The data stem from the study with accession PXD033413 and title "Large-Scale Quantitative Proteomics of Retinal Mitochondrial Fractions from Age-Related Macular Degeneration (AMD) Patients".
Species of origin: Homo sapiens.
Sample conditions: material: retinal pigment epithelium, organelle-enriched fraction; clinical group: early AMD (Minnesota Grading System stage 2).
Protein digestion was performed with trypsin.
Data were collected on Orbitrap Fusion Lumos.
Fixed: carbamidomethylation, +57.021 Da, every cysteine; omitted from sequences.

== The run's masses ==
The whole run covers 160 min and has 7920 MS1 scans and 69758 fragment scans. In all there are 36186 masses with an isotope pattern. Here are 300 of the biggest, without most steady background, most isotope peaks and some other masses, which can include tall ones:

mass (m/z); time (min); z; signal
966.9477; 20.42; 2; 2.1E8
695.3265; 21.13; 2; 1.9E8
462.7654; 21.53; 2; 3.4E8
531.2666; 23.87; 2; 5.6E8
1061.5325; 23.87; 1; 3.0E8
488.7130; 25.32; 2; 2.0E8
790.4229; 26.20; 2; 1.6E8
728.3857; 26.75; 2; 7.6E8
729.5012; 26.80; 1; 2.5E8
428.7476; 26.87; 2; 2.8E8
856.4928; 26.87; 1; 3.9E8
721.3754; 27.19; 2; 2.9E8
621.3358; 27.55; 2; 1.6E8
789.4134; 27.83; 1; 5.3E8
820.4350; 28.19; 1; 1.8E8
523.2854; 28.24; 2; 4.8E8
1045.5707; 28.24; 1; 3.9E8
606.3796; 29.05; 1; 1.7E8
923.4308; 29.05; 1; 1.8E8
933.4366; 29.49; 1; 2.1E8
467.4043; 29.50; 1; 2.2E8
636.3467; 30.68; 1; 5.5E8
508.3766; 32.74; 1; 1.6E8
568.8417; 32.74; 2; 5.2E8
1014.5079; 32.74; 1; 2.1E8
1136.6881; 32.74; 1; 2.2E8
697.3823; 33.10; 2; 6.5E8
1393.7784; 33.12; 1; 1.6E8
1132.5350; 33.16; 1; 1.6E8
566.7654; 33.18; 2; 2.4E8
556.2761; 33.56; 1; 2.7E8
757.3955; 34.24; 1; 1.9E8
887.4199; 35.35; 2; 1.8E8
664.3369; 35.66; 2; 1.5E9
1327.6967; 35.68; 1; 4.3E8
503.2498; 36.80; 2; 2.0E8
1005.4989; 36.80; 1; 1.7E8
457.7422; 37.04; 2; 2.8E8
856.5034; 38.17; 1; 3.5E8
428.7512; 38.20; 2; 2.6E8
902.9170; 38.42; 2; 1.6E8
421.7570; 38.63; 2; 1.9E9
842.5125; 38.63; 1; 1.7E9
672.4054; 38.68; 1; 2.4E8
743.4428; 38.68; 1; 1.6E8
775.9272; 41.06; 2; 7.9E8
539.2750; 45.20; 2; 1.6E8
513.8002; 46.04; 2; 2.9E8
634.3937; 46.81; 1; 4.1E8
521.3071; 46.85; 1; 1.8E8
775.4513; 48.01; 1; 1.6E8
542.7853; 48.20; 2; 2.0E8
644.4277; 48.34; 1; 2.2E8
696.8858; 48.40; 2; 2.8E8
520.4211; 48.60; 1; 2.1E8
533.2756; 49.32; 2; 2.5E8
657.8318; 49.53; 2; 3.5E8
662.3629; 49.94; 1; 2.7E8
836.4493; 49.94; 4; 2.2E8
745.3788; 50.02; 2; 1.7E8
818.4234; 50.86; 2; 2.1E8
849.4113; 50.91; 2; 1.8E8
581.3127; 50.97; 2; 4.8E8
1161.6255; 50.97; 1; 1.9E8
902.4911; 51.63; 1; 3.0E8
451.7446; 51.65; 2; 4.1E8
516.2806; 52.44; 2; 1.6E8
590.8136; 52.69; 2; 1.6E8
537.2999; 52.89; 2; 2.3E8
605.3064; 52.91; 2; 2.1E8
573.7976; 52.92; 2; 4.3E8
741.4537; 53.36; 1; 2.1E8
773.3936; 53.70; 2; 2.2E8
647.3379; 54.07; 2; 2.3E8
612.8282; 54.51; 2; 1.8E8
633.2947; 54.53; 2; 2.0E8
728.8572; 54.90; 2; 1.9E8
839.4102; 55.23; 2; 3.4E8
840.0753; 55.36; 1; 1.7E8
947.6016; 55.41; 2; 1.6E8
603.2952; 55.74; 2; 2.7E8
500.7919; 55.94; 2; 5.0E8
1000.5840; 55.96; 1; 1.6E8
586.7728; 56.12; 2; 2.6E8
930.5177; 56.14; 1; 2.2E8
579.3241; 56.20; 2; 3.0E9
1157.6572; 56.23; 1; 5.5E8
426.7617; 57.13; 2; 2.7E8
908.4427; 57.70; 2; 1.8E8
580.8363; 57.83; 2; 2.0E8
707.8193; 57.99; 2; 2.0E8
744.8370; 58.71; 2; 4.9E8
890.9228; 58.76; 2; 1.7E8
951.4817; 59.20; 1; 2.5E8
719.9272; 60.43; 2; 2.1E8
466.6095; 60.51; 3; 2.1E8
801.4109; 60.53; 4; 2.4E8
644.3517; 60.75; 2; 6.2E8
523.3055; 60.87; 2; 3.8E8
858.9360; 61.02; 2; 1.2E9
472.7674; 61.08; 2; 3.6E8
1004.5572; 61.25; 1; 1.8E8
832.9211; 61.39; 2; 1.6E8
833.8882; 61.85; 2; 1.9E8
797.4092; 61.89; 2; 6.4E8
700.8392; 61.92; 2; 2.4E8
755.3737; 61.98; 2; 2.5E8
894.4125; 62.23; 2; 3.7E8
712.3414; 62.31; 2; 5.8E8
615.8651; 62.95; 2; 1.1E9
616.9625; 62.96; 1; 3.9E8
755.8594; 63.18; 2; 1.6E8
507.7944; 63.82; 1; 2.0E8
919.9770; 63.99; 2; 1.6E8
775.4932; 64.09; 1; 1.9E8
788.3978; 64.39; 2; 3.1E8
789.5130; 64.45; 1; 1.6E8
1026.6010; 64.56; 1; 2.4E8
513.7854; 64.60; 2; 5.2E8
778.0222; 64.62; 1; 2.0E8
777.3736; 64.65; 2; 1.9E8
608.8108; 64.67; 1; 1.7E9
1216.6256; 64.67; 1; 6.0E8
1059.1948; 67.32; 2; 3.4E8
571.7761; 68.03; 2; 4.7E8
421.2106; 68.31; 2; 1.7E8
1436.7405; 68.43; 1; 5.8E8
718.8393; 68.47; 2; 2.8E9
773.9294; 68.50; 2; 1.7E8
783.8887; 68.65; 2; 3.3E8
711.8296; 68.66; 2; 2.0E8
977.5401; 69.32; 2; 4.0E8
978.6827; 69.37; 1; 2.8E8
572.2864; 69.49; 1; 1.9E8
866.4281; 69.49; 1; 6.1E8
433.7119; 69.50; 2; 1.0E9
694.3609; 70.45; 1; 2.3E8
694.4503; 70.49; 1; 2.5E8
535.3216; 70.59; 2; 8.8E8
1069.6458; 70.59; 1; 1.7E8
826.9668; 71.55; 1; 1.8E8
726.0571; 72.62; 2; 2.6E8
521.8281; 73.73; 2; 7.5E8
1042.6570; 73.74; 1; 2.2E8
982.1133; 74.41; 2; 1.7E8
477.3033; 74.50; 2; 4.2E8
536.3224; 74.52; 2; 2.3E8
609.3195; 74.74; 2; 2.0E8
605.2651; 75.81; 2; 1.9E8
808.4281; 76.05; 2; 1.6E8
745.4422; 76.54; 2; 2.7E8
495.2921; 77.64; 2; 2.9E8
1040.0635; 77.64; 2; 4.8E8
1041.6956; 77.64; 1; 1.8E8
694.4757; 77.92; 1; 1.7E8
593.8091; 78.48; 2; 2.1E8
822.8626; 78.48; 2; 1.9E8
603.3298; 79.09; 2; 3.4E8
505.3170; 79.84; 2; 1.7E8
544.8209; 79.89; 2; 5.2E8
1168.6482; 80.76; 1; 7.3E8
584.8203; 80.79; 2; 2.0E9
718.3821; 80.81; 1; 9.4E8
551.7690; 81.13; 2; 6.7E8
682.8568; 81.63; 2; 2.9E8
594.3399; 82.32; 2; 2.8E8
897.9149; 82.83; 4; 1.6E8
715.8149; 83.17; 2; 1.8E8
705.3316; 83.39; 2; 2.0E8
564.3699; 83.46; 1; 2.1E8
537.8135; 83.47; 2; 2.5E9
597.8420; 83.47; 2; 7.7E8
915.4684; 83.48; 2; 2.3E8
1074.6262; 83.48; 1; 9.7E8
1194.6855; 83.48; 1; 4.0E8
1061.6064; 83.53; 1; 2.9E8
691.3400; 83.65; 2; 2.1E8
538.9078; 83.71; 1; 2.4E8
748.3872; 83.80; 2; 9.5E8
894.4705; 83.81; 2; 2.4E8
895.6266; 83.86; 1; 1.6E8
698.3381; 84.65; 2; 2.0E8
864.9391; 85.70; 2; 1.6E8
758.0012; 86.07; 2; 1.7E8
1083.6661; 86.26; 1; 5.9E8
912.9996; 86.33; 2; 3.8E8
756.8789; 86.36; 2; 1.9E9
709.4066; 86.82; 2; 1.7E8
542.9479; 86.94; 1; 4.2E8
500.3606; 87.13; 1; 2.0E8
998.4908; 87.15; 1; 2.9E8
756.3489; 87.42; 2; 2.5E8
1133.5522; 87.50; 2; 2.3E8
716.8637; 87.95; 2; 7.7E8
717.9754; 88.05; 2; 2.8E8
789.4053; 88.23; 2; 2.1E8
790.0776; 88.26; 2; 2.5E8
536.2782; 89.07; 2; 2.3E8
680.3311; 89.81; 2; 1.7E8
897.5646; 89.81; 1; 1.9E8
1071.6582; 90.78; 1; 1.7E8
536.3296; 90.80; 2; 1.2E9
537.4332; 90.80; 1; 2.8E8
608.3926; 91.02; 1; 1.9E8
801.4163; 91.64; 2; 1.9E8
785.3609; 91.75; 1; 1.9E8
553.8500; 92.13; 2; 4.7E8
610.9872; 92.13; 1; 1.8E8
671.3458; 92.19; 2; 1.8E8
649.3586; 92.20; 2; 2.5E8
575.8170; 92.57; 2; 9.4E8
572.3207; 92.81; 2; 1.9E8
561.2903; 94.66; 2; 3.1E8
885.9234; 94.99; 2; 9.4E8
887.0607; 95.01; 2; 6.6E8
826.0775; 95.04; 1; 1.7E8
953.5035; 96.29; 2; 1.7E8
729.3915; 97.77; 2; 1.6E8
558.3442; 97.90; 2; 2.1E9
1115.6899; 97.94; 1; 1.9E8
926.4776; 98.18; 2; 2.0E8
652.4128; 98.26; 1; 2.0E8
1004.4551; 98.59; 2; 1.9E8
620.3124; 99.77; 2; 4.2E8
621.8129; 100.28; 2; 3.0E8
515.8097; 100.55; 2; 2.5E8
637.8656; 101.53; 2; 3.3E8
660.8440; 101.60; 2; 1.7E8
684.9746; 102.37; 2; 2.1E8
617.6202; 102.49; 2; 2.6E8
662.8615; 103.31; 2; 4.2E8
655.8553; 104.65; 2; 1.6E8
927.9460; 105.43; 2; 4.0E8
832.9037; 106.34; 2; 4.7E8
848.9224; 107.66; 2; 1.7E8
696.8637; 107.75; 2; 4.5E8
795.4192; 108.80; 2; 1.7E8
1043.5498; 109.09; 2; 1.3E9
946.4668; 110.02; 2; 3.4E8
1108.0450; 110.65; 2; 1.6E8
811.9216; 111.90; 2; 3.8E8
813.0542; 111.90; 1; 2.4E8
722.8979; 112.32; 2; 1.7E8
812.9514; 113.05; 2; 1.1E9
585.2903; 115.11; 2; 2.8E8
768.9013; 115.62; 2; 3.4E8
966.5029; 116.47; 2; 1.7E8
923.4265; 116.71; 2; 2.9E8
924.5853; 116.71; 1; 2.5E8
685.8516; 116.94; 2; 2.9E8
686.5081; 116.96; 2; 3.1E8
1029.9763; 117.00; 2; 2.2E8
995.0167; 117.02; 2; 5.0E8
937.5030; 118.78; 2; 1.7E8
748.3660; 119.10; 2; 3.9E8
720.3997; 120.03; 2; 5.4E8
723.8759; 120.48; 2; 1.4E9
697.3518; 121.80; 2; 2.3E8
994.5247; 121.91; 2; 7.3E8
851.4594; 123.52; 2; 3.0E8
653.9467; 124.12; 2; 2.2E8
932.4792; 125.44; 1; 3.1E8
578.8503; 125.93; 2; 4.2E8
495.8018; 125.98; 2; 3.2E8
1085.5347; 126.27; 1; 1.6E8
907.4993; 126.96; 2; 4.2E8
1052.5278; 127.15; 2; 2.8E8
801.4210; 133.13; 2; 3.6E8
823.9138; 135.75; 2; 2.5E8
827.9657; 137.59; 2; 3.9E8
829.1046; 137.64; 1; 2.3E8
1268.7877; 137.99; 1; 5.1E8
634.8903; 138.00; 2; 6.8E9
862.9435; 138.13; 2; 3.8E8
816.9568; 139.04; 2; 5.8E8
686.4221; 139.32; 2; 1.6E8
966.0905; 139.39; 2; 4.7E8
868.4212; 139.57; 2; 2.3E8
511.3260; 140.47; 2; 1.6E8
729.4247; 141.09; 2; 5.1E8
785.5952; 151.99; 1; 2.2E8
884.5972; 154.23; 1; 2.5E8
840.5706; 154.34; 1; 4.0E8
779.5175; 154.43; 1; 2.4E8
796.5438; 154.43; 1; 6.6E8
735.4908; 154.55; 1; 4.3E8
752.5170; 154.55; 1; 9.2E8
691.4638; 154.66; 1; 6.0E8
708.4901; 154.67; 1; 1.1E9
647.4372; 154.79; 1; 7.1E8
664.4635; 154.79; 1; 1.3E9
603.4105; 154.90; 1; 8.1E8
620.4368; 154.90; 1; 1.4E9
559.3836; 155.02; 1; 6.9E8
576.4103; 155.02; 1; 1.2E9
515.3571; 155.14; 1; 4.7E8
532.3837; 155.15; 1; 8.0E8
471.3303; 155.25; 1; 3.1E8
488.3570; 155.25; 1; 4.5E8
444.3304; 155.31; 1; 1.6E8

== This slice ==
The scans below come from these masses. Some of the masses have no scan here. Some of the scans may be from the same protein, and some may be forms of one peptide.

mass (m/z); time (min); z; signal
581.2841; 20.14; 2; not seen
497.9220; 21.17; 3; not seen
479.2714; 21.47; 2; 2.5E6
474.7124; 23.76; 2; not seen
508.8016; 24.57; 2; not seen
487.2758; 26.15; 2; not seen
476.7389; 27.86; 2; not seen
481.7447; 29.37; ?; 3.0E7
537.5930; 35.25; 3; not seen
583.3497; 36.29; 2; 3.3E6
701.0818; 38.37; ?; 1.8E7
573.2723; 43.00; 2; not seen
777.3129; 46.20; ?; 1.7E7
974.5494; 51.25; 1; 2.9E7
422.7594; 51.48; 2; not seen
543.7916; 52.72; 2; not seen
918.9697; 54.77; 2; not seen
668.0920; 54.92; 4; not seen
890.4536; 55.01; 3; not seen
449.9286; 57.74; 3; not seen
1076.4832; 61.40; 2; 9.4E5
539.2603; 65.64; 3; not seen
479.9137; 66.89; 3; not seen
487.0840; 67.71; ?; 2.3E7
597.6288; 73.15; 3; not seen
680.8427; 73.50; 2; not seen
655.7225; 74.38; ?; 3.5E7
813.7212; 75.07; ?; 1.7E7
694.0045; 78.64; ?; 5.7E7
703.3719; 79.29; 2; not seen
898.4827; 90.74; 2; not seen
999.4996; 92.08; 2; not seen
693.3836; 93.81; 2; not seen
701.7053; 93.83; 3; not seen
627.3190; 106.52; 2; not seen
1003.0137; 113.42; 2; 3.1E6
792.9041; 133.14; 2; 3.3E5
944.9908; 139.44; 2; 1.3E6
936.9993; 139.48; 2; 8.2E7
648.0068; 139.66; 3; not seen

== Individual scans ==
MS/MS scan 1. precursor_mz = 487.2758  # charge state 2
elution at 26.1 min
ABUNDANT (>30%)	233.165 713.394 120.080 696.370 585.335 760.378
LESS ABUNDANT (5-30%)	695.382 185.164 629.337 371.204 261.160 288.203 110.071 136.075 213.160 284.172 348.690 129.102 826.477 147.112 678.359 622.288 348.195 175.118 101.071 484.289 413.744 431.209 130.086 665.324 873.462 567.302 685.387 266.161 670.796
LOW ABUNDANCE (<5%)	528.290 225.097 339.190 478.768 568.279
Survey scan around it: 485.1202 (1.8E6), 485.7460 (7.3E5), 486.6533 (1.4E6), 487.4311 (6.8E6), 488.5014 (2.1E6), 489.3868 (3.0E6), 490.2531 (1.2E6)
Peaks accounted for:
y1	147.11
y2	284.17
y3	371.20
y4	484.29
y5	585.34
y6	713.39
y7	826.48
y7++	413.74
b2	261.16
y1-H2O	129.10
y1-NH3	130.09
y2-H2O	266.16
y6-H2O	695.38
y6-NH3	696.37
y6-H2O++	348.20
y6-NH3++	348.69
a2	233.17
p-NH3++	478.77
internal SH	225.10
immonium Q	101.07
immonium H	110.07
immonium F	120.08
Top candidate: FIQTLSHK 0.99
Protein: von Willebrand factor A domain-containing protein 8 (VWA8, A3KMH1)

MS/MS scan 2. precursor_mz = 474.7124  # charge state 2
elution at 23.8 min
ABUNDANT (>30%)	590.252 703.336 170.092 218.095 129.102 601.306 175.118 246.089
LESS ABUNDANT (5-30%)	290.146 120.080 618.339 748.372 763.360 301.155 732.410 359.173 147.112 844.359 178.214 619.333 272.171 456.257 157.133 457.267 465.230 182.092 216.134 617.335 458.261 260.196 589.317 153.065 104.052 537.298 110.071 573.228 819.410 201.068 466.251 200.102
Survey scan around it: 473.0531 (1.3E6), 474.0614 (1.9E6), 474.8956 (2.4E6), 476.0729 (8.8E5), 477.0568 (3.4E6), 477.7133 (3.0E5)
Peaks accounted for:
y1	175.12
y2	290.15
y5	590.25
y6	703.34
b2	246.09
b3	359.17
y5-NH3	573.23
a2	218.10
immonium M	104.05
Top candidate: NMIGQDDR 0.95
Protein: von Willebrand factor A domain-containing protein 8 (VWA8, A3KMH1)

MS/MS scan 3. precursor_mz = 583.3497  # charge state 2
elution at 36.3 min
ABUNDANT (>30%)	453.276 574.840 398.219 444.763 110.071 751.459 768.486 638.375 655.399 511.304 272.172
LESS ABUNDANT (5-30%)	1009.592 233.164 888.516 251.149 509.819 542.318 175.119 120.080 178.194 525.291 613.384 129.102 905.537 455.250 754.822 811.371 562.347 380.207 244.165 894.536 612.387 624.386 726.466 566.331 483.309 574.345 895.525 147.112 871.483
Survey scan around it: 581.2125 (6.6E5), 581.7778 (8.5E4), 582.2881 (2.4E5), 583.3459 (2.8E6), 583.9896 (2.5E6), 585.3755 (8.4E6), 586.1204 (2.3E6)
Peaks accounted for:
y1	175.12
y2	272.17
y4	542.32
y5	655.40
y6	768.49
y7	905.54
y7++	453.28
y8++	509.82
b3	398.22
b4	511.30
b5	624.39
b7	894.54
y4-NH3	525.29
y5-NH3	638.38
y6-NH3	751.46
y7-NH3	888.52
y7-NH3++	444.76
b3-H2O	380.21
a2	233.16
a4	483.31
p-H2O++	574.35
p-NH3++	574.84
internal LH	251.15
immonium H	110.07
immonium F	120.08
Top candidate: FLHLLNRPR 0.99
Protein: von Willebrand factor A domain-containing protein 8 (VWA8, A3KMH1)

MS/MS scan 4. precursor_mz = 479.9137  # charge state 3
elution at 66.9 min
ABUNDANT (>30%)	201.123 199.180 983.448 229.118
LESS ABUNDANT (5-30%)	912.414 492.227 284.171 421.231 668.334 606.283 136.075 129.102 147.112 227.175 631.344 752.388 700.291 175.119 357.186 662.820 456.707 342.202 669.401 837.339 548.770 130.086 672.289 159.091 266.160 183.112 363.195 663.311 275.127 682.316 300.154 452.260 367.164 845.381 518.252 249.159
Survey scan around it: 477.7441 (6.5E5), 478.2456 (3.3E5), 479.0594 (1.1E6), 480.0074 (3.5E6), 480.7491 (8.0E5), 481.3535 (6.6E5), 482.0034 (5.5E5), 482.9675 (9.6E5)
Peaks accounted for:
y1	147.11
y2	284.17
y3	421.23
y5	752.39
y6	912.41
y6++	456.71
y7	983.45
y7++	492.23
y8++	548.77
y9++	606.28
y10++	662.82
b2	227.18
b3	342.20
y1-H2O	129.10
y1-NH3	130.09
y2-H2O	266.16
b6-H2O	668.33
a2	199.18
internal LD-CO	201.12
internal LD	229.12
internal DIA	300.15
immonium W	159.09
Top candidate: LLDIACW(diox)IHHK 0.90
Protein: Cathepsin D (CTSD, P07339)

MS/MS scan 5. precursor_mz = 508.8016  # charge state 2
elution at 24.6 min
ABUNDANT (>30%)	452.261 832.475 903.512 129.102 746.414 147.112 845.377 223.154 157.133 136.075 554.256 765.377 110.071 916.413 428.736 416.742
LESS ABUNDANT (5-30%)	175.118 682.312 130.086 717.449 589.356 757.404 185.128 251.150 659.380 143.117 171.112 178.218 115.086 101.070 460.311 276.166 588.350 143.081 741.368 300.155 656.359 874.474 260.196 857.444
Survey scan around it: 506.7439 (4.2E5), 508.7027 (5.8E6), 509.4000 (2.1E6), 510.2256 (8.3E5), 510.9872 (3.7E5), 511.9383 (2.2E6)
Peaks accounted for:
y1	147.11
y2	260.20
y4	460.31
y5	589.36
y6	717.45
y7	832.48
y7++	416.74
y8	903.51
y8++	452.26
b2	185.13
b3	300.16
b6	656.36
b7	757.40
y1-H2O	129.10
y1-NH3	130.09
a2	157.13
Top candidate: IADKEVTIK 0.99
Protein: von Willebrand factor A domain-containing protein 8 (VWA8, A3KMH1)
Looks chimeric with: VAYQSYER [z=2] - b2 171.11, y1 175.12, y4 554.26, y5 682.31, y6 845.38, y7 916.41

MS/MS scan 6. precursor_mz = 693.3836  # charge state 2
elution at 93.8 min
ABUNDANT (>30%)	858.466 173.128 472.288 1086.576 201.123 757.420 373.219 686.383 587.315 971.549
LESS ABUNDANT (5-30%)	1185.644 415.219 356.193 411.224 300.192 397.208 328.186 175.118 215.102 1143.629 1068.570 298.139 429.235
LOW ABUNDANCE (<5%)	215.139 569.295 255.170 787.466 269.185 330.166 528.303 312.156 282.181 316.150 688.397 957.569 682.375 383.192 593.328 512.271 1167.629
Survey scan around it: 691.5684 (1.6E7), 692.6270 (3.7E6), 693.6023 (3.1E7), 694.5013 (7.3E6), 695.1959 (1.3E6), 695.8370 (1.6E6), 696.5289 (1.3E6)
Peaks accounted for:
y1	175.12
y3	373.22
y4	472.29
y5	587.32
y6	686.38
y7	757.42
y8	858.47
y9	971.55
y10	1086.58
y11	1185.64
y11++	593.33
b2	201.12
b3	300.19
b4	415.22
b5	528.30
y3-NH3	356.19
y10-H2O	1068.57
y11-H2O	1167.63
b3-H2O	282.18
b4-H2O	397.21
b7-H2O	682.38
a2	173.13
internal VD	215.10
internal LT	215.14
internal DVP	312.16
internal LVD	328.19
internal DLT	330.17
internal VDVP	411.22
internal VDLT	429.24
Top candidate: SLVDLTAVDVPTR 0.99
Protein: NADH dehydrogenase [ubiquinone] iron-sulfur protein 3, mitochondrial (NDUFS3, O75489)

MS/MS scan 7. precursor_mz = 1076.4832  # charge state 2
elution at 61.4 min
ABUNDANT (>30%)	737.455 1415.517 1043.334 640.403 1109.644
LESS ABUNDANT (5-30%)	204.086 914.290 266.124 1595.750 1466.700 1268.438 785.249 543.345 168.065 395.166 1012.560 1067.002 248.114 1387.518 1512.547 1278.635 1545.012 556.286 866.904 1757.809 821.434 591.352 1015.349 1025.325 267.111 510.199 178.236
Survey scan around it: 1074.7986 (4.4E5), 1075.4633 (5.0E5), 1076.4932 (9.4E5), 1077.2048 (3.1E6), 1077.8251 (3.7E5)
Peaks accounted for:
y5	543.35
y6	640.40
y7	737.46
y10	1109.64
y15	1757.81
b3	266.12
b4	395.17
b5	510.20
b7	785.25
b8	914.29
b9	1043.33
b11	1268.44
b12	1415.52
b13	1512.55
b3-H2O	248.11
b9-H2O	1025.33
a12	1387.52
internal PPPSVI	591.35
Top candidate: GAHEDCDEEPQFPPPSVIK 0.99
Protein: Electrogenic sodium bicarbonate cotransporter 4 (SLC4A5, Q9BY07)

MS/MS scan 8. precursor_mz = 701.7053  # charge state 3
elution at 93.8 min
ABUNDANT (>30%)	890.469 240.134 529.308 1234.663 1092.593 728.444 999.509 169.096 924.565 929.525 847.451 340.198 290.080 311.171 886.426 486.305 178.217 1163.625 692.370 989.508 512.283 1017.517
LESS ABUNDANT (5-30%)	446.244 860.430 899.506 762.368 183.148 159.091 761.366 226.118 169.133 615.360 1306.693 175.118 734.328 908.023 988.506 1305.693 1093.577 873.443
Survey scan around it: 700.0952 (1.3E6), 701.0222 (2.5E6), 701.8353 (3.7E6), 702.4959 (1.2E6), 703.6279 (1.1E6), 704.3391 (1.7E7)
Peaks accounted for:
y4	529.31
y5	692.37
y7	890.47
b2	290.08
b6	734.33
b9	1017.52
y4-NH3	512.28
y7-NH3	873.44
b8-H2O	886.43
b9-H2O	999.51
internal PPIHIG	615.36
Top candidate: ECPPIHIGLPVPTYPQR(cit)K 0.80
Protein: Electrogenic sodium bicarbonate cotransporter 4 (SLC4A5, Q9BY07), if the peptide is right

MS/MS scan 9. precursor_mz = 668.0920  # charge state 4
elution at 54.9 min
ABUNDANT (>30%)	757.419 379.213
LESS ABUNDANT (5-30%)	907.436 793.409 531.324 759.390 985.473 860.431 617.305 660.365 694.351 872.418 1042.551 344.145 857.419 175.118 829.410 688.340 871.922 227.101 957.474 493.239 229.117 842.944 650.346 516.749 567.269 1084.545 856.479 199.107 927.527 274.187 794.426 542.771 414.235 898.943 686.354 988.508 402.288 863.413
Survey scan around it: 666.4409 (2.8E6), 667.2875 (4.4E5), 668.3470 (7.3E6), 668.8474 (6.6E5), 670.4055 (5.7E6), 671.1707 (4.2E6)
Peaks accounted for:
y1	175.12
y3	402.29
y4	531.32
y5	660.37
y6	757.42
y6++	379.21
y7	856.48
y8	927.53
y9	1042.55
y11++	650.35
y14++	793.41
y15++	842.94
y17++	988.51
b2	229.12
b7	694.35
b8	857.42
b9	985.47
b9++	493.24
b10	1084.55
b10++	542.77
b16++	871.92
b17++	907.44
b16-NH3++	863.41
a9	957.47
internal PE-CO	199.11
internal PE	227.10
internal KDAV	414.24
b16++ isotope	872.42
Top candidate: LDAGHTVYQVSQAEKDAVPEEVKR 0.99
Protein: von Willebrand factor A domain-containing protein 8 (VWA8, A3KMH1)

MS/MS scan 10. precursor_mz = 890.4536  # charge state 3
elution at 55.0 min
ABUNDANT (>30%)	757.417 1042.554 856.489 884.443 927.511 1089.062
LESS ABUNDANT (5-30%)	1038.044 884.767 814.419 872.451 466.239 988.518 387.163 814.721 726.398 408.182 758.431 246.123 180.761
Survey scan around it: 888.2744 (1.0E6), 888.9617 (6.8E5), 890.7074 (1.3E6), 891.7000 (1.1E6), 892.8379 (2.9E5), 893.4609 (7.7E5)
Same neutral mass as scan 9, at another charge and at about the same time. Shared peaks include scan 9's y6, y7, y8, y9 and y17++.
Peaks accounted for:
y6	757.42
y7	856.49
y8	927.51
y9	1042.55
y17++	988.52
y18++	1038.04
b15++	814.42
p-H2O+++	884.44
p-NH3+++	884.77
Top candidate: LDAGHTVYQVSQAEKDAVPEEVKR 0.90
Protein: von Willebrand factor A domain-containing protein 8 (VWA8, A3KMH1)

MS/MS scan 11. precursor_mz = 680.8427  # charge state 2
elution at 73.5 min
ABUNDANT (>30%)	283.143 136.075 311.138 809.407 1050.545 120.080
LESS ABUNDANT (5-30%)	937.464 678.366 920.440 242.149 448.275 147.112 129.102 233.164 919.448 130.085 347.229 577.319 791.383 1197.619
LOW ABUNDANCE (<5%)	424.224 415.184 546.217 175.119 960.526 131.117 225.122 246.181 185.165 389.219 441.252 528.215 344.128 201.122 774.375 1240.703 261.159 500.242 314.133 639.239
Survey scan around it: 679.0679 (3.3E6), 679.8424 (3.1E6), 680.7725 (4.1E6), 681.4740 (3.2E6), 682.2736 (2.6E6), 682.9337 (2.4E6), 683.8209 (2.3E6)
Peaks accounted for:
y1	147.11
y2	246.18
y3	347.23
y4	448.28
y5	577.32
y6	678.37
y7	809.41
y8	937.46
y9	1050.55
y10	1197.62
b2	311.14
b3	424.22
y1-H2O	129.10
y1-NH3	130.09
y8-H2O	919.45
y8-NH3	920.44
a2	283.14
internal TV	201.12
internal FL-CO	233.16
internal LQ	242.15
internal FL	261.16
internal FLQ	389.22
immonium F	120.08
immonium Y	136.08
Top candidate: YFLQMTETTVK 0.99
Protein: Tapasin-related protein (TAPBPL, Q9BX59)

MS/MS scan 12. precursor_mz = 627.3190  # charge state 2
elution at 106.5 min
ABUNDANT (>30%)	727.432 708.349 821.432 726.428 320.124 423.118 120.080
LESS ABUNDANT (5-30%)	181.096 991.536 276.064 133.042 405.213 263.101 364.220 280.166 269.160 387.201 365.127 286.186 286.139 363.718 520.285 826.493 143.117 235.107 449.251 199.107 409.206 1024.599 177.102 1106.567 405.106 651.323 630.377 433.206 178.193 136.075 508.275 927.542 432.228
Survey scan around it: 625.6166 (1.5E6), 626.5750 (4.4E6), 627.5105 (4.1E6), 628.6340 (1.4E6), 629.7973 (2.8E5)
Peaks accounted for:
y2	286.19
y3	449.25
y4	520.29
y5	651.32
y6	708.35
y7	821.43
y9	991.54
y10	1106.57
b2	263.10
b3	320.12
b4	433.21
y2-NH3	269.16
a2	235.11
a4	405.21
internal DGI	286.14
immonium F	120.08
immonium Y	136.08
Top candidate: FDGILGMAYPR(me) 0.90
Protein: Cathepsin D (CTSD, P07339)

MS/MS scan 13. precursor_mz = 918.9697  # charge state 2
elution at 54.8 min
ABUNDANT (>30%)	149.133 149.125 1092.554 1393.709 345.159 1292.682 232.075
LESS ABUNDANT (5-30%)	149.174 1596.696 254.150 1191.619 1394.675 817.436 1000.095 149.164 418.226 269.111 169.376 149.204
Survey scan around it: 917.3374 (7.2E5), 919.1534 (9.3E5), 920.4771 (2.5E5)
Peaks accounted for:
y8	817.44
y11	1092.55
y12	1191.62
y13	1292.68
y14	1393.71
b2	232.08
b3	345.16
Top candidate: ACLVTTVTSSGPSQSTIK 0.90
Protein: WD repeat-containing protein 11 (WDR11, Q9BZH6)

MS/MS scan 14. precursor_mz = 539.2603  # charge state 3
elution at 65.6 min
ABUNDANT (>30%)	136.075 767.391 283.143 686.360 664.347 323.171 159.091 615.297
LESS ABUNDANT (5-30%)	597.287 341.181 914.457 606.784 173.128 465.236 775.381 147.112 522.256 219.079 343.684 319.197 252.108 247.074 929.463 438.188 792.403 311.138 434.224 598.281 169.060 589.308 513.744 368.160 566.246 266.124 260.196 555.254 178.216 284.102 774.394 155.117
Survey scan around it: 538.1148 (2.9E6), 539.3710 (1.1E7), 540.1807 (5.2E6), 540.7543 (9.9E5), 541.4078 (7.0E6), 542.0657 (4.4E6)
Peaks accounted for:
y1	147.11
y2	260.20
y5	664.35
y6	792.40
y7	929.46
y7++	465.24
y8++	522.26
y9++	615.30
y6-NH3	775.38
y8-NH3++	513.74
y9-NH3++	606.78
b2-H2O	169.06
b5-H2O	555.25
internal WNH	438.19
internal WNHQ	566.25
immonium W	159.09
Top candidate: EGSIWNHQPCFLK 0.99
Protein: Vesicular integral-membrane protein VIP36 (LMAN2, Q12907)

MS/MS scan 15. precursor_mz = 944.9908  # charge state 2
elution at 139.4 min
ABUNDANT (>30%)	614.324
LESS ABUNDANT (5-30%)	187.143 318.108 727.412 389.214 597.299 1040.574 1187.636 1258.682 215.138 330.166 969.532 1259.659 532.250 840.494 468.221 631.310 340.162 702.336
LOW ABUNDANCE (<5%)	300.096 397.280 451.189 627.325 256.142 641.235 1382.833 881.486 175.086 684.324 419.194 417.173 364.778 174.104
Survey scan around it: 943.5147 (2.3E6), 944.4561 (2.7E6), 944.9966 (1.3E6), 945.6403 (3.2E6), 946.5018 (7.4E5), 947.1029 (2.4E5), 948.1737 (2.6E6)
Peaks accounted for:
y3	389.21
y5	614.32
y6	727.41
y7	840.49
y8	969.53
y9	1040.57
y10	1187.64
y11	1258.68
b2	215.14
b3	330.17
b5	631.31
b6	702.34
y5-NH3	597.30
b6-H2O	684.32
a2	187.14
internal DW(ox)	318.11
internal PQN	340.16
internal AFAE	419.19
internal PQNQ	468.22
Top candidate: TIDW(ox)VAFAEIIPQNQK 0.75
Protein: ATP synthase peripheral stalk subunit d, mitochondrial (ATP5PD, O75947), if the peptide is right

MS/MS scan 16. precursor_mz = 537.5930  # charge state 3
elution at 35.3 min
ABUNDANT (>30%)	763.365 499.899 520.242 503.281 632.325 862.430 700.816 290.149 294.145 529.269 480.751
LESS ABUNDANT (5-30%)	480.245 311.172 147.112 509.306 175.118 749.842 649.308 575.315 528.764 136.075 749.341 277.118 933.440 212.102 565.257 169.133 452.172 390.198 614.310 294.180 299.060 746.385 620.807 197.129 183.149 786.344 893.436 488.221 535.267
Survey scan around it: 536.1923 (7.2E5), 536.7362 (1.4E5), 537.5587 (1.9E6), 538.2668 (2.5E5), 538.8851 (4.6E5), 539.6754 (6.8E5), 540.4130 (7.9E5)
Peaks accounted for:
y1	175.12
y4	535.27
y5	649.31
y7	933.44
y10++	620.81
y11++	700.82
y12++	749.34
y12+++	499.90
b5	565.26
a2	183.15
y12++ isotope	749.84
Top candidate: LPCGHLFHNSCLR 0.99
Protein: E3 ubiquitin-protein ligase AMFR (AMFR, Q9UKV5)

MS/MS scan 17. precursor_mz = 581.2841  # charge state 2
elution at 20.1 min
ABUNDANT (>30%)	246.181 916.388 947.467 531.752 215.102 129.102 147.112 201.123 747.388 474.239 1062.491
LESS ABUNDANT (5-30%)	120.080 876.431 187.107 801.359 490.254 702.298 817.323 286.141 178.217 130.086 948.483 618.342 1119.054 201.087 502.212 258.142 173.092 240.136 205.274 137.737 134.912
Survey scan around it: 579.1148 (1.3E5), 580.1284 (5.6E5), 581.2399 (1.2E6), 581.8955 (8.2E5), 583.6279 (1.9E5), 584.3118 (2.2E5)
Peaks accounted for:
y1	147.11
y2	246.18
y4	490.25
y5	618.34
y6	747.39
y7	876.43
y8	947.47
y8++	474.24
y9	1062.49
y9++	531.75
b2	215.10
b3	286.14
b7	801.36
b8	916.39
y1-H2O	129.10
y1-NH3	130.09
a2	187.11
a3	258.14
internal AE-CO	173.09
internal AE	201.09
internal EKED	502.21
Top candidate: VDAEEKEDVK 0.99
Protein: ATP synthase peripheral stalk subunit d, mitochondrial (ATP5PD, O75947)

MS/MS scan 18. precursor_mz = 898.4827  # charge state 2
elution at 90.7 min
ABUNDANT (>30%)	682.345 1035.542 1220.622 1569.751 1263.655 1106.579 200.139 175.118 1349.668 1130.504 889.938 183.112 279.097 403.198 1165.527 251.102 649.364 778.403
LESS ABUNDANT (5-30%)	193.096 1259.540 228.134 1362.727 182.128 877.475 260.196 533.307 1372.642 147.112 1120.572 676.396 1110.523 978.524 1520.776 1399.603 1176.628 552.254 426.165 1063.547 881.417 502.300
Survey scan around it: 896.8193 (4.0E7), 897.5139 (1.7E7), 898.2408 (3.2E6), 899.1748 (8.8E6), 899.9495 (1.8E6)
Peaks accounted for:
y1	147.11
y2	260.20
y6	676.40
y9	1063.55
y10	1176.63
y11	1263.66
y12	1362.73
y14	1520.78
b5	533.31
b10	1120.57
Top candidate: KFSAVSLCNISTEVLK 0.99
Protein: Rab effector MyRIP (MYRIP, Q8NFW9)

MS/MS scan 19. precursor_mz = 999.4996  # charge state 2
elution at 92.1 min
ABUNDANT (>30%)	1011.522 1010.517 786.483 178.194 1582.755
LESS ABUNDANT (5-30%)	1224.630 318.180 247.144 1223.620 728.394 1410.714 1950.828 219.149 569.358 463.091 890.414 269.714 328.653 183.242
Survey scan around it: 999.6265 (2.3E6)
Peaks accounted for:
y6	728.39
y9	1010.52
y12	1223.62
b2	247.14
b3	318.18
a2	219.15
y9 isotope	1011.52
y12 isotope	1224.63
Top candidate: FVAVGDWGGVPNAPFHTAR 0.90
Protein: Tartrate-resistant acid phosphatase type 5 (ACP5, P13686)

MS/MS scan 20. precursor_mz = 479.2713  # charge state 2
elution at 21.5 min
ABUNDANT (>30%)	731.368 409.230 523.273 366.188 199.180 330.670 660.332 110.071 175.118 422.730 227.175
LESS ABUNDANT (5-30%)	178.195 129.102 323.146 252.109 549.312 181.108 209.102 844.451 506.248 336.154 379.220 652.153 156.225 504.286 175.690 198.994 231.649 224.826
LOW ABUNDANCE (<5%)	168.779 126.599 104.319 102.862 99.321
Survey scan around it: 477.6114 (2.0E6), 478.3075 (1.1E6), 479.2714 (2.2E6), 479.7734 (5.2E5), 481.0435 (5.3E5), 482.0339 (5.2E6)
Peaks accounted for:
y1	175.12
y3	409.23
y4	523.27
y5	660.33
y5++	330.67
y6	731.37
y6++	366.19
y7	844.45
y7++	422.73
b2	227.18
b5	549.31
y4-NH3	506.25
a2	199.18
internal AH-CO	181.11
internal AH	209.10
internal HN	252.11
internal AHN	323.15
immonium H	110.07
Top candidate: LLAHNPHR 0.99
Protein: Neutral alpha-glucosidase AB (GANAB, Q14697)

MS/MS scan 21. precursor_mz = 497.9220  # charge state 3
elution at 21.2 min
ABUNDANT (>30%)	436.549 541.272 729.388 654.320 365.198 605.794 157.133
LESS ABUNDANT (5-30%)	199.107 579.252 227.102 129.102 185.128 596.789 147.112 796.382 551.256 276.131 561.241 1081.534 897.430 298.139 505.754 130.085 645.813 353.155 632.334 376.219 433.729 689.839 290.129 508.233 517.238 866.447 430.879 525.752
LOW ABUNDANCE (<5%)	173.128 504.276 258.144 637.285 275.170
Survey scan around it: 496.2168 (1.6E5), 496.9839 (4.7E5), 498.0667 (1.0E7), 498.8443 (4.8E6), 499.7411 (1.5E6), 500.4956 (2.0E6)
Peaks accounted for:
y1	147.11
y2	275.17
y3	376.22
y4	504.28
y5	632.33
y6	729.39
y6++	365.20
y7	866.45
y7++	433.73
y9++	505.75
y10	1081.53
y10++	541.27
y11++	605.79
y12++	654.32
y12+++	436.55
y13++	689.84
b2	185.13
y1-H2O	129.10
y1-NH3	130.09
y2-NH3	258.14
y11-H2O++	596.79
y12-NH3++	645.81
a2	157.13
internal PE-CO	199.11
internal PE	227.10
internal APE	298.14
internal AGSH	353.16
internal PEAGSH	579.25
Top candidate: LAPEAGSHPQQTQK 0.99
Protein: Torsin-1A-interacting protein 2 (TOR1AIP2, Q8NFQ8)

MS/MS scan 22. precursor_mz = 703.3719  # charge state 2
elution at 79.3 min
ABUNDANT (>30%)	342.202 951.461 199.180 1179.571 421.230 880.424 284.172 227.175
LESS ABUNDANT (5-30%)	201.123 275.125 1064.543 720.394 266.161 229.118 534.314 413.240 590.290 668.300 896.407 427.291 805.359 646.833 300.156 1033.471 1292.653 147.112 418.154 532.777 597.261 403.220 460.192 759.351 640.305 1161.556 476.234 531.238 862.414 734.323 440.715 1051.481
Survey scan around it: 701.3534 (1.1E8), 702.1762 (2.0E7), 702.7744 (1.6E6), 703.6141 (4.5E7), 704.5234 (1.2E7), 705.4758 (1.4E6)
Compared with scan 4, this peptide measures about 31.99 Da lighter. Recurring here: scan 4's b2, b3, y1, y2 and y3. Moved by the same mass, divided by the ion's charge: scan 4's y5 to 720.39, y6 to 880.42, y6++ to 440.72, y7 to 951.46, y7++ to 476.23.
Peaks accounted for:
y1	147.11
y2	284.17
y3	421.23
y4	534.31
y5	720.39
y6	880.42
y6++	440.72
y7	951.46
y7++	476.23
y8	1064.54
y8++	532.78
y9	1179.57
y9++	590.29
y10	1292.65
y10++	646.83
b2	227.18
b3	342.20
y2-H2O	266.16
y3-H2O	403.22
y9-H2O	1161.56
a2	199.18
internal LD-CO	201.12
internal LD	229.12
internal HH	275.13
internal DIA	300.16
internal LDIA	413.24
internal ACW	418.15
internal IACW	531.24
internal CWIH	597.26
Top candidate: LLDIACWIHHK 0.99
Protein: Cathepsin D (CTSD, P07339)

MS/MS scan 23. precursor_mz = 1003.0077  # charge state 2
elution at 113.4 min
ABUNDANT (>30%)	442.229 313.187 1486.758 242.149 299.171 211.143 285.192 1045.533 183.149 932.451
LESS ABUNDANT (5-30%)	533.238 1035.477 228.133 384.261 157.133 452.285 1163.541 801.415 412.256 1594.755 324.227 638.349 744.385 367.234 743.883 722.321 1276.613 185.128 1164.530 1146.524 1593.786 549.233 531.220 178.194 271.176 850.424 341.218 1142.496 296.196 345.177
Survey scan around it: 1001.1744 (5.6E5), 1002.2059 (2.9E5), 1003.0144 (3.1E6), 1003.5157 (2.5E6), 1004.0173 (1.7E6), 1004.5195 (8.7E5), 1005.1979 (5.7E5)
Peaks accounted for:
y4	533.24
b2	185.13
b3	242.15
b4	313.19
b5	412.26
a2	157.13
a4	285.19
a5	384.26
internal GAV	228.13
internal IQG	299.17
internal PLI	324.23
internal IGAV	341.22
internal PLIQ	452.29
internal PLIQGE	638.35
Top candidate: AIGAVPLIQGEYM(ox)IPCEK 0.90
Protein: Cathepsin D (CTSD, P07339)

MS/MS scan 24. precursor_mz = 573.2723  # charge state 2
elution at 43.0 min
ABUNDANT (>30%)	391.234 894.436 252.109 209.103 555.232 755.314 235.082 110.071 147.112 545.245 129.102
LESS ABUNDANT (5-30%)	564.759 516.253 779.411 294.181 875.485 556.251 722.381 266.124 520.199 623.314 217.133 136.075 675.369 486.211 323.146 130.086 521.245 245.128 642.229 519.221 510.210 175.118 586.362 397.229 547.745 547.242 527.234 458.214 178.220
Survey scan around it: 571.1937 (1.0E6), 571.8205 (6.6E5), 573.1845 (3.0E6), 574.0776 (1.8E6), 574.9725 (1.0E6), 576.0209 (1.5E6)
Peaks accounted for:
y1	147.11
y2	294.18
y3	391.23
y7	779.41
y8	894.44
y9++	516.25
b2	252.11
b6	642.23
b7	755.31
y1-H2O	129.10
y1-NH3	130.09
b2-NH3	235.08
p-NH3++	564.76
internal PF-CO	217.13
internal PF	245.13
immonium H	110.07
Top candidate: NHN(deam)GSMLPFK 0.99
Protein: 1-acyl-sn-glycerol-3-phosphate acyltransferase alpha (AGPAT1, Q99943)

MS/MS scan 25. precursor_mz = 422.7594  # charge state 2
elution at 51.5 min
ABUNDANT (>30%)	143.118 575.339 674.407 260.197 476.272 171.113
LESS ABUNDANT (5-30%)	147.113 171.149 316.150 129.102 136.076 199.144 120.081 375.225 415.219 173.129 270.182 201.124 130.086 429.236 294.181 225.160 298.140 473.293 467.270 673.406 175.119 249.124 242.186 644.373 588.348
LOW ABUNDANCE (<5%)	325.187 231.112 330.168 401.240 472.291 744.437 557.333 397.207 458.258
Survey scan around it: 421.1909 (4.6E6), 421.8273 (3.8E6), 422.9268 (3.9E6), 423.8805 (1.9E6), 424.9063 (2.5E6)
Peaks accounted for:
y1	147.11
y2	260.20
y3	375.23
y4	476.27
y5	575.34
y6	674.41
b2	171.11
b3	270.18
y1-H2O	129.10
y1-NH3	130.09
y4-H2O	458.26
y5-H2O	557.33
a2	143.12
a3	242.19
internal VV-CO	171.15
internal VT-CO	173.13
internal VV	199.14
internal VT	201.12
internal VTD-H2O	298.14
internal VTD	316.15
internal TDL	330.17
internal VVTD	415.22
internal VTDL	429.24
Top candidate: GLVVTDLK 0.99
Protein: Chitinase domain-containing protein 1 (CHID1, Q9BWS9)

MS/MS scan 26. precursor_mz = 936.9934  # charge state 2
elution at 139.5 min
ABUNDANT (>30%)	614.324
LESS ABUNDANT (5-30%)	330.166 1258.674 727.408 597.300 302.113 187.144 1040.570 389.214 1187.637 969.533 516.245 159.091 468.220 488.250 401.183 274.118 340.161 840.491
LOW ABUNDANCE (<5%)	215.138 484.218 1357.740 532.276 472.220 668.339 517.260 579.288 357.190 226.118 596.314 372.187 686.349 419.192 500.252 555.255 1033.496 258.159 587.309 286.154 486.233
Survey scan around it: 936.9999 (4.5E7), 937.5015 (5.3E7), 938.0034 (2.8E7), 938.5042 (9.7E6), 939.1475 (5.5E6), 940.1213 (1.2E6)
Peaks accounted for:
y3	389.21
y5	614.32
y6	727.41
y7	840.49
y8	969.53
y9	1040.57
y10	1187.64
y11	1258.67
y12	1357.74
b2	215.14
b3	330.17
b4	516.25
b6	686.35
b9	1033.50
y3-NH3	372.19
b5-H2O	597.30
b6-H2O	668.34
a2	187.14
a4	488.25
internal PQ	226.12
internal WV-CO	258.16
internal DW-CO	274.12
internal WV	286.15
internal DW	302.11
internal PQN	340.16
internal WVA	357.19
internal DWV	401.18
internal AFAE	419.19
internal PQNQ	468.22
internal DWVA	472.22
immonium W	159.09
Top candidate: TIDWVAFAEIIPQNQK 0.99
Protein: ATP synthase peripheral stalk subunit d, mitochondrial (ATP5PD, O75947)

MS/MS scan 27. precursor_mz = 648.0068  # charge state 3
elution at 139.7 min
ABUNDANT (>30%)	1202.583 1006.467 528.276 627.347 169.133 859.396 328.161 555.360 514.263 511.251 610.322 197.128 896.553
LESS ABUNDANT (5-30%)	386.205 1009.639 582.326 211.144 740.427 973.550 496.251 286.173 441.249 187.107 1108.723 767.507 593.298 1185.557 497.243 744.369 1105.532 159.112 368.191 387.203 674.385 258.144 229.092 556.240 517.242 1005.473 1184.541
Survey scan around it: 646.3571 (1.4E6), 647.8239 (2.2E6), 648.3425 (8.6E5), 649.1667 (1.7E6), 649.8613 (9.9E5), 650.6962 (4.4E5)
Peaks accounted for:
y2	258.14
y3	386.21
y4	517.24
y6	744.37
y7	859.40
y8	1006.47
y9	1105.53
y10	1202.58
b5	528.28
b6	627.35
b7	740.43
y3-H2O	368.19
y10-NH3	1185.56
b5-NH3	511.25
b6-NH3	610.32
internal SV-CO	159.11
internal PV-CO	169.13
internal SV	187.11
internal PV	197.13
internal LP	211.14
internal NN	229.09
internal VNN	328.16
Top candidate: ISVNNVLPVFDNLMQQ(-nh3)K 0.40; or ISVNNVLPVFDNLMQ(-nh3)QK 0.35
Positional isomers that this scan does not fully resolve.
Protein: Cathepsin D (CTSD, P07339), if the peptide is right

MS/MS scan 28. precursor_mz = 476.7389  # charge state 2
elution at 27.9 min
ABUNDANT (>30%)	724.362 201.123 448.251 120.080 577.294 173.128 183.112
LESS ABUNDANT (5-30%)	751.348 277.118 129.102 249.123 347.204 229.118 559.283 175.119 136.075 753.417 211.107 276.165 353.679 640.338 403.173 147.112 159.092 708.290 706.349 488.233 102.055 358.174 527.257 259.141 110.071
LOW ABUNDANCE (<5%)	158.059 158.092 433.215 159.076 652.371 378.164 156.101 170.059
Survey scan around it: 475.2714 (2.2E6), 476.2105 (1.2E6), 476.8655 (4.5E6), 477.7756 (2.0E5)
Peaks accounted for:
y1	175.12
y2	276.17
y3	347.20
y4	448.25
y5	577.29
y6	724.36
b2	229.12
y1-NH3	158.09
y2-NH3	259.14
y5-H2O	559.28
y6-H2O	706.35
y6-H2O++	353.68
b2-H2O	211.11
b3-H2O	358.17
a1	102.06
a2	201.12
internal FE-CO	249.12
internal FE	277.12
internal FET	378.16
immonium F	120.08
Top candidate: EVFETATR 0.99
Protein: Rho-related GTP-binding protein RhoB (RHOB, P62745)

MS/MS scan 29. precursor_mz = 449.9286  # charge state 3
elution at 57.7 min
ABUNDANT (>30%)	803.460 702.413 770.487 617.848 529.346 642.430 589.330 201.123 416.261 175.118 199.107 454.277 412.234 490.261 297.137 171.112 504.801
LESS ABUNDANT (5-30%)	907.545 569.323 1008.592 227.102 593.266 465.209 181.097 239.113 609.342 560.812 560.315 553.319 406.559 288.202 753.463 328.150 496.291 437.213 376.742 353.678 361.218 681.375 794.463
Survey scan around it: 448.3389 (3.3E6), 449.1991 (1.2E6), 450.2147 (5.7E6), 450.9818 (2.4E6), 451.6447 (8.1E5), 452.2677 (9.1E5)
Peaks accounted for:
y1	175.12
y2	288.20
y3	416.26
y4	529.35
y5	642.43
y6	770.49
y7	907.55
y7++	454.28
y8	1008.59
y8++	504.80
y9++	569.32
y10++	617.85
y10+++	412.23
b6++	353.68
y6-NH3	753.46
y8-NH3++	496.29
y9-H2O++	560.32
y9-NH3++	560.81
internal PE-CO	199.11
internal PE	227.10
internal TH	239.11
internal PET	328.15
internal PETH	465.21
internal PETHQ	593.27
Top candidate: LPETHQLLQLR 0.99
Protein: Heme A synthase COX15 (COX15, Q7KZN9)

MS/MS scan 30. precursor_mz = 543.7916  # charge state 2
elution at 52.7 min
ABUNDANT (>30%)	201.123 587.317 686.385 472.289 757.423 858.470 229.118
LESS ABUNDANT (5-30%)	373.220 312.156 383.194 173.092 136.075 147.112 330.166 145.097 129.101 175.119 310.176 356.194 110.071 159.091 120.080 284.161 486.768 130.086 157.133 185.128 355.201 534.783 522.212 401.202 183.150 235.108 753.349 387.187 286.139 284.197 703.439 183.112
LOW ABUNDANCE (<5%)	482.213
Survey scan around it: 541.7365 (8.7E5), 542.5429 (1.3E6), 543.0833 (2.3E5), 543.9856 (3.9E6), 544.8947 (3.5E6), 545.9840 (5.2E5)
Relative to scan 6, this peptide measures about 299.18 Da lighter. Shared peaks include that scan's y1, y3, y4, y5, y6, y7 and y8. Moved by the same mass: scan 6's b5 to 229.12 (b2 here).
Peaks accounted for:
y1	175.12
y3	373.22
y4	472.29
y5	587.32
y6	686.39
y7	757.42
y8	858.47
b2	229.12
b3	330.17
b4	401.20
y3-NH3	356.19
b3-H2O	312.16
b4-H2O	383.19
a2	201.12
p-H2O++	534.78
internal TA-CO	145.10
internal TA	173.09
internal AVD	286.14
internal TAVD	387.19
Top candidate: DLTAVDVPTR 0.99
Protein: NADH dehydrogenase [ubiquinone] iron-sulfur protein 3, mitochondrial (NDUFS3, O75489)

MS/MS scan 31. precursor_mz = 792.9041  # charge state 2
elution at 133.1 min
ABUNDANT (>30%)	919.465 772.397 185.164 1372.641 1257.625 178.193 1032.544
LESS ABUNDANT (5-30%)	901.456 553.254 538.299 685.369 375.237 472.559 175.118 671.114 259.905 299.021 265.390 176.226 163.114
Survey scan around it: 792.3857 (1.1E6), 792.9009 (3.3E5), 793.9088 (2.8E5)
Peaks accounted for:
y1	175.12
y3	375.24
y4	538.30
y5	685.37
y6	772.40
y7	919.47
y8	1032.54
y10	1257.63
y11	1372.64
b5	553.25
y7-H2O	901.46
a2	185.16
Top candidate: LVDQN(-nh3)IFSFYLSR 0.45; or LVDQ(-nh3)NIFSFYLSR 0.25
Positional isomers that this scan does not fully resolve.
Protein: Cathepsin D (CTSD, P07339), if the peptide is right

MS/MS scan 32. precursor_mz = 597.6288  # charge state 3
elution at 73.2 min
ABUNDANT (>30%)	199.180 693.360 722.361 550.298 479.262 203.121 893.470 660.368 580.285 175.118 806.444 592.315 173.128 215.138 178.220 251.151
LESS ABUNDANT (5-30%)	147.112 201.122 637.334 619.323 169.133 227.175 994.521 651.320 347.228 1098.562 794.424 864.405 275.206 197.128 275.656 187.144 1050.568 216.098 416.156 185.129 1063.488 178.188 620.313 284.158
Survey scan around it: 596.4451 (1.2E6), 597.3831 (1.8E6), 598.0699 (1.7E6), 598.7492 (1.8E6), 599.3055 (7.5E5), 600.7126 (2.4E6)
Peaks accounted for:
y1	147.11
y3	347.23
y5	592.32
y6	693.36
y7	806.44
y8	893.47
y9	994.52
b2	251.15
b4	479.26
b5	550.30
b5++	275.66
b6	637.33
b6-H2O	619.32
Top candidate: HLDLASCTSITNMSLK 0.99
Protein: F-box/LRR-repeat protein 20 (FBXL20, Q96IG2)

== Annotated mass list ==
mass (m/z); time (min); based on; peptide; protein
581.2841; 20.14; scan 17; VDAEEKEDVK; ATP5PD
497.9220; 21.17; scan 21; LAPEAGSHPQQTQK; TOR1AIP2
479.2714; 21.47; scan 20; LLAHNPHR; GANAB
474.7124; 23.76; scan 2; NMIGQDDR; VWA8
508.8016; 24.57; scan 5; IADKEVTIK; VWA8
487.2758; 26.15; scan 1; FIQTLSHK; VWA8
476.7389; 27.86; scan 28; EVFETATR; RHOB
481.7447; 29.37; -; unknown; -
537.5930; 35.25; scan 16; LPCGHLFHNSCLR; AMFR
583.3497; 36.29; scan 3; FLHLLNRPR; VWA8
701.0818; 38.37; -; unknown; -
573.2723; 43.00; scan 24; NHN(deam)GSMLPFK; AGPAT1
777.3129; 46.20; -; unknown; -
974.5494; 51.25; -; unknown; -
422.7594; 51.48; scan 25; GLVVTDLK; CHID1
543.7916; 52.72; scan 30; DLTAVDVPTR; NDUFS3
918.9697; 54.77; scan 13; ACLVTTVTSSGPSQSTIK; WDR11
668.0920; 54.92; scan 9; LDAGHTVYQVSQAEKDAVPEEVKR; VWA8
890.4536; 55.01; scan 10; LDAGHTVYQVSQAEKDAVPEEVKR; VWA8
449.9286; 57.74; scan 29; LPETHQLLQLR; COX15
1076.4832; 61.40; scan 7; GAHEDCDEEPQFPPPSVIK; SLC4A5
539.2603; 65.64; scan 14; EGSIWNHQPCFLK; LMAN2
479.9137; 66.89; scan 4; LLDIACW(diox)IHHK; CTSD
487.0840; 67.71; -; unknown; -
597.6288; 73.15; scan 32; HLDLASCTSITNMSLK; FBXL20
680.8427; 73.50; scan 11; YFLQMTETTVK; TAPBPL
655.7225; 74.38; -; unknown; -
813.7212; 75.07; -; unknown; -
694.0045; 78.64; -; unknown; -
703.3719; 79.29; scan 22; LLDIACWIHHK; CTSD
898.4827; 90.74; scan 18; KFSAVSLCNISTEVLK; MYRIP
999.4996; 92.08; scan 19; FVAVGDWGGVPNAPFHTAR; ACP5
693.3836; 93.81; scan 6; SLVDLTAVDVPTR; NDUFS3
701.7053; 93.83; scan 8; ECPPIHIGLPVPTYPQR(cit)K (uncertain); SLC4A5, if the peptide is right
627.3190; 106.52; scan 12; FDGILGMAYPR(me); CTSD
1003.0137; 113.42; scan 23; AIGAVPLIQGEYM(ox)IPCEK; CTSD
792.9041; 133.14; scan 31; LVDQN(-nh3)IFSFYLSR (only a guess); CTSD, if the peptide is right
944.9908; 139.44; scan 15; TIDW(ox)VAFAEIIPQNQK (uncertain); ATP5PD, if the peptide is right
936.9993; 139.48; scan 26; TIDWVAFAEIIPQNQK; ATP5PD
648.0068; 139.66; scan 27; ISVNNVLPVFDNLMQQ(-nh3)K (only a guess); CTSD, if the peptide is right

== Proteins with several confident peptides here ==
- Scans 1, 2, 3, 5, 9 and 10: 5 peptides of von Willebrand factor A domain-containing protein 8 (VWA8, A3KMH1). These scans cover residues 396-404, 421-428, 794-802, 1527-1534 and 1590-1613 of its 1905 residues.
- Scans 4, 12, 22 and 23: 3 peptides of Cathepsin D (CTSD, P07339). These scans cover residues 112-122, 195-205 and 314-331 of its 412 residues. Scans 27 and 31 may belong here too.
- Scans 6 and 30: 2 peptides of NADH dehydrogenase [ubiquinone] iron-sulfur protein 3, mitochondrial (NDUFS3, O75489). These scans cover residues 110-122 of its 264 residues.
- Scans 17 and 26: 2 peptides of ATP synthase peripheral stalk subunit d, mitochondrial (ATP5PD, O75947). These scans cover residues 10-25 and 90-99 of its 161 residues. Scan 15 may belong here too.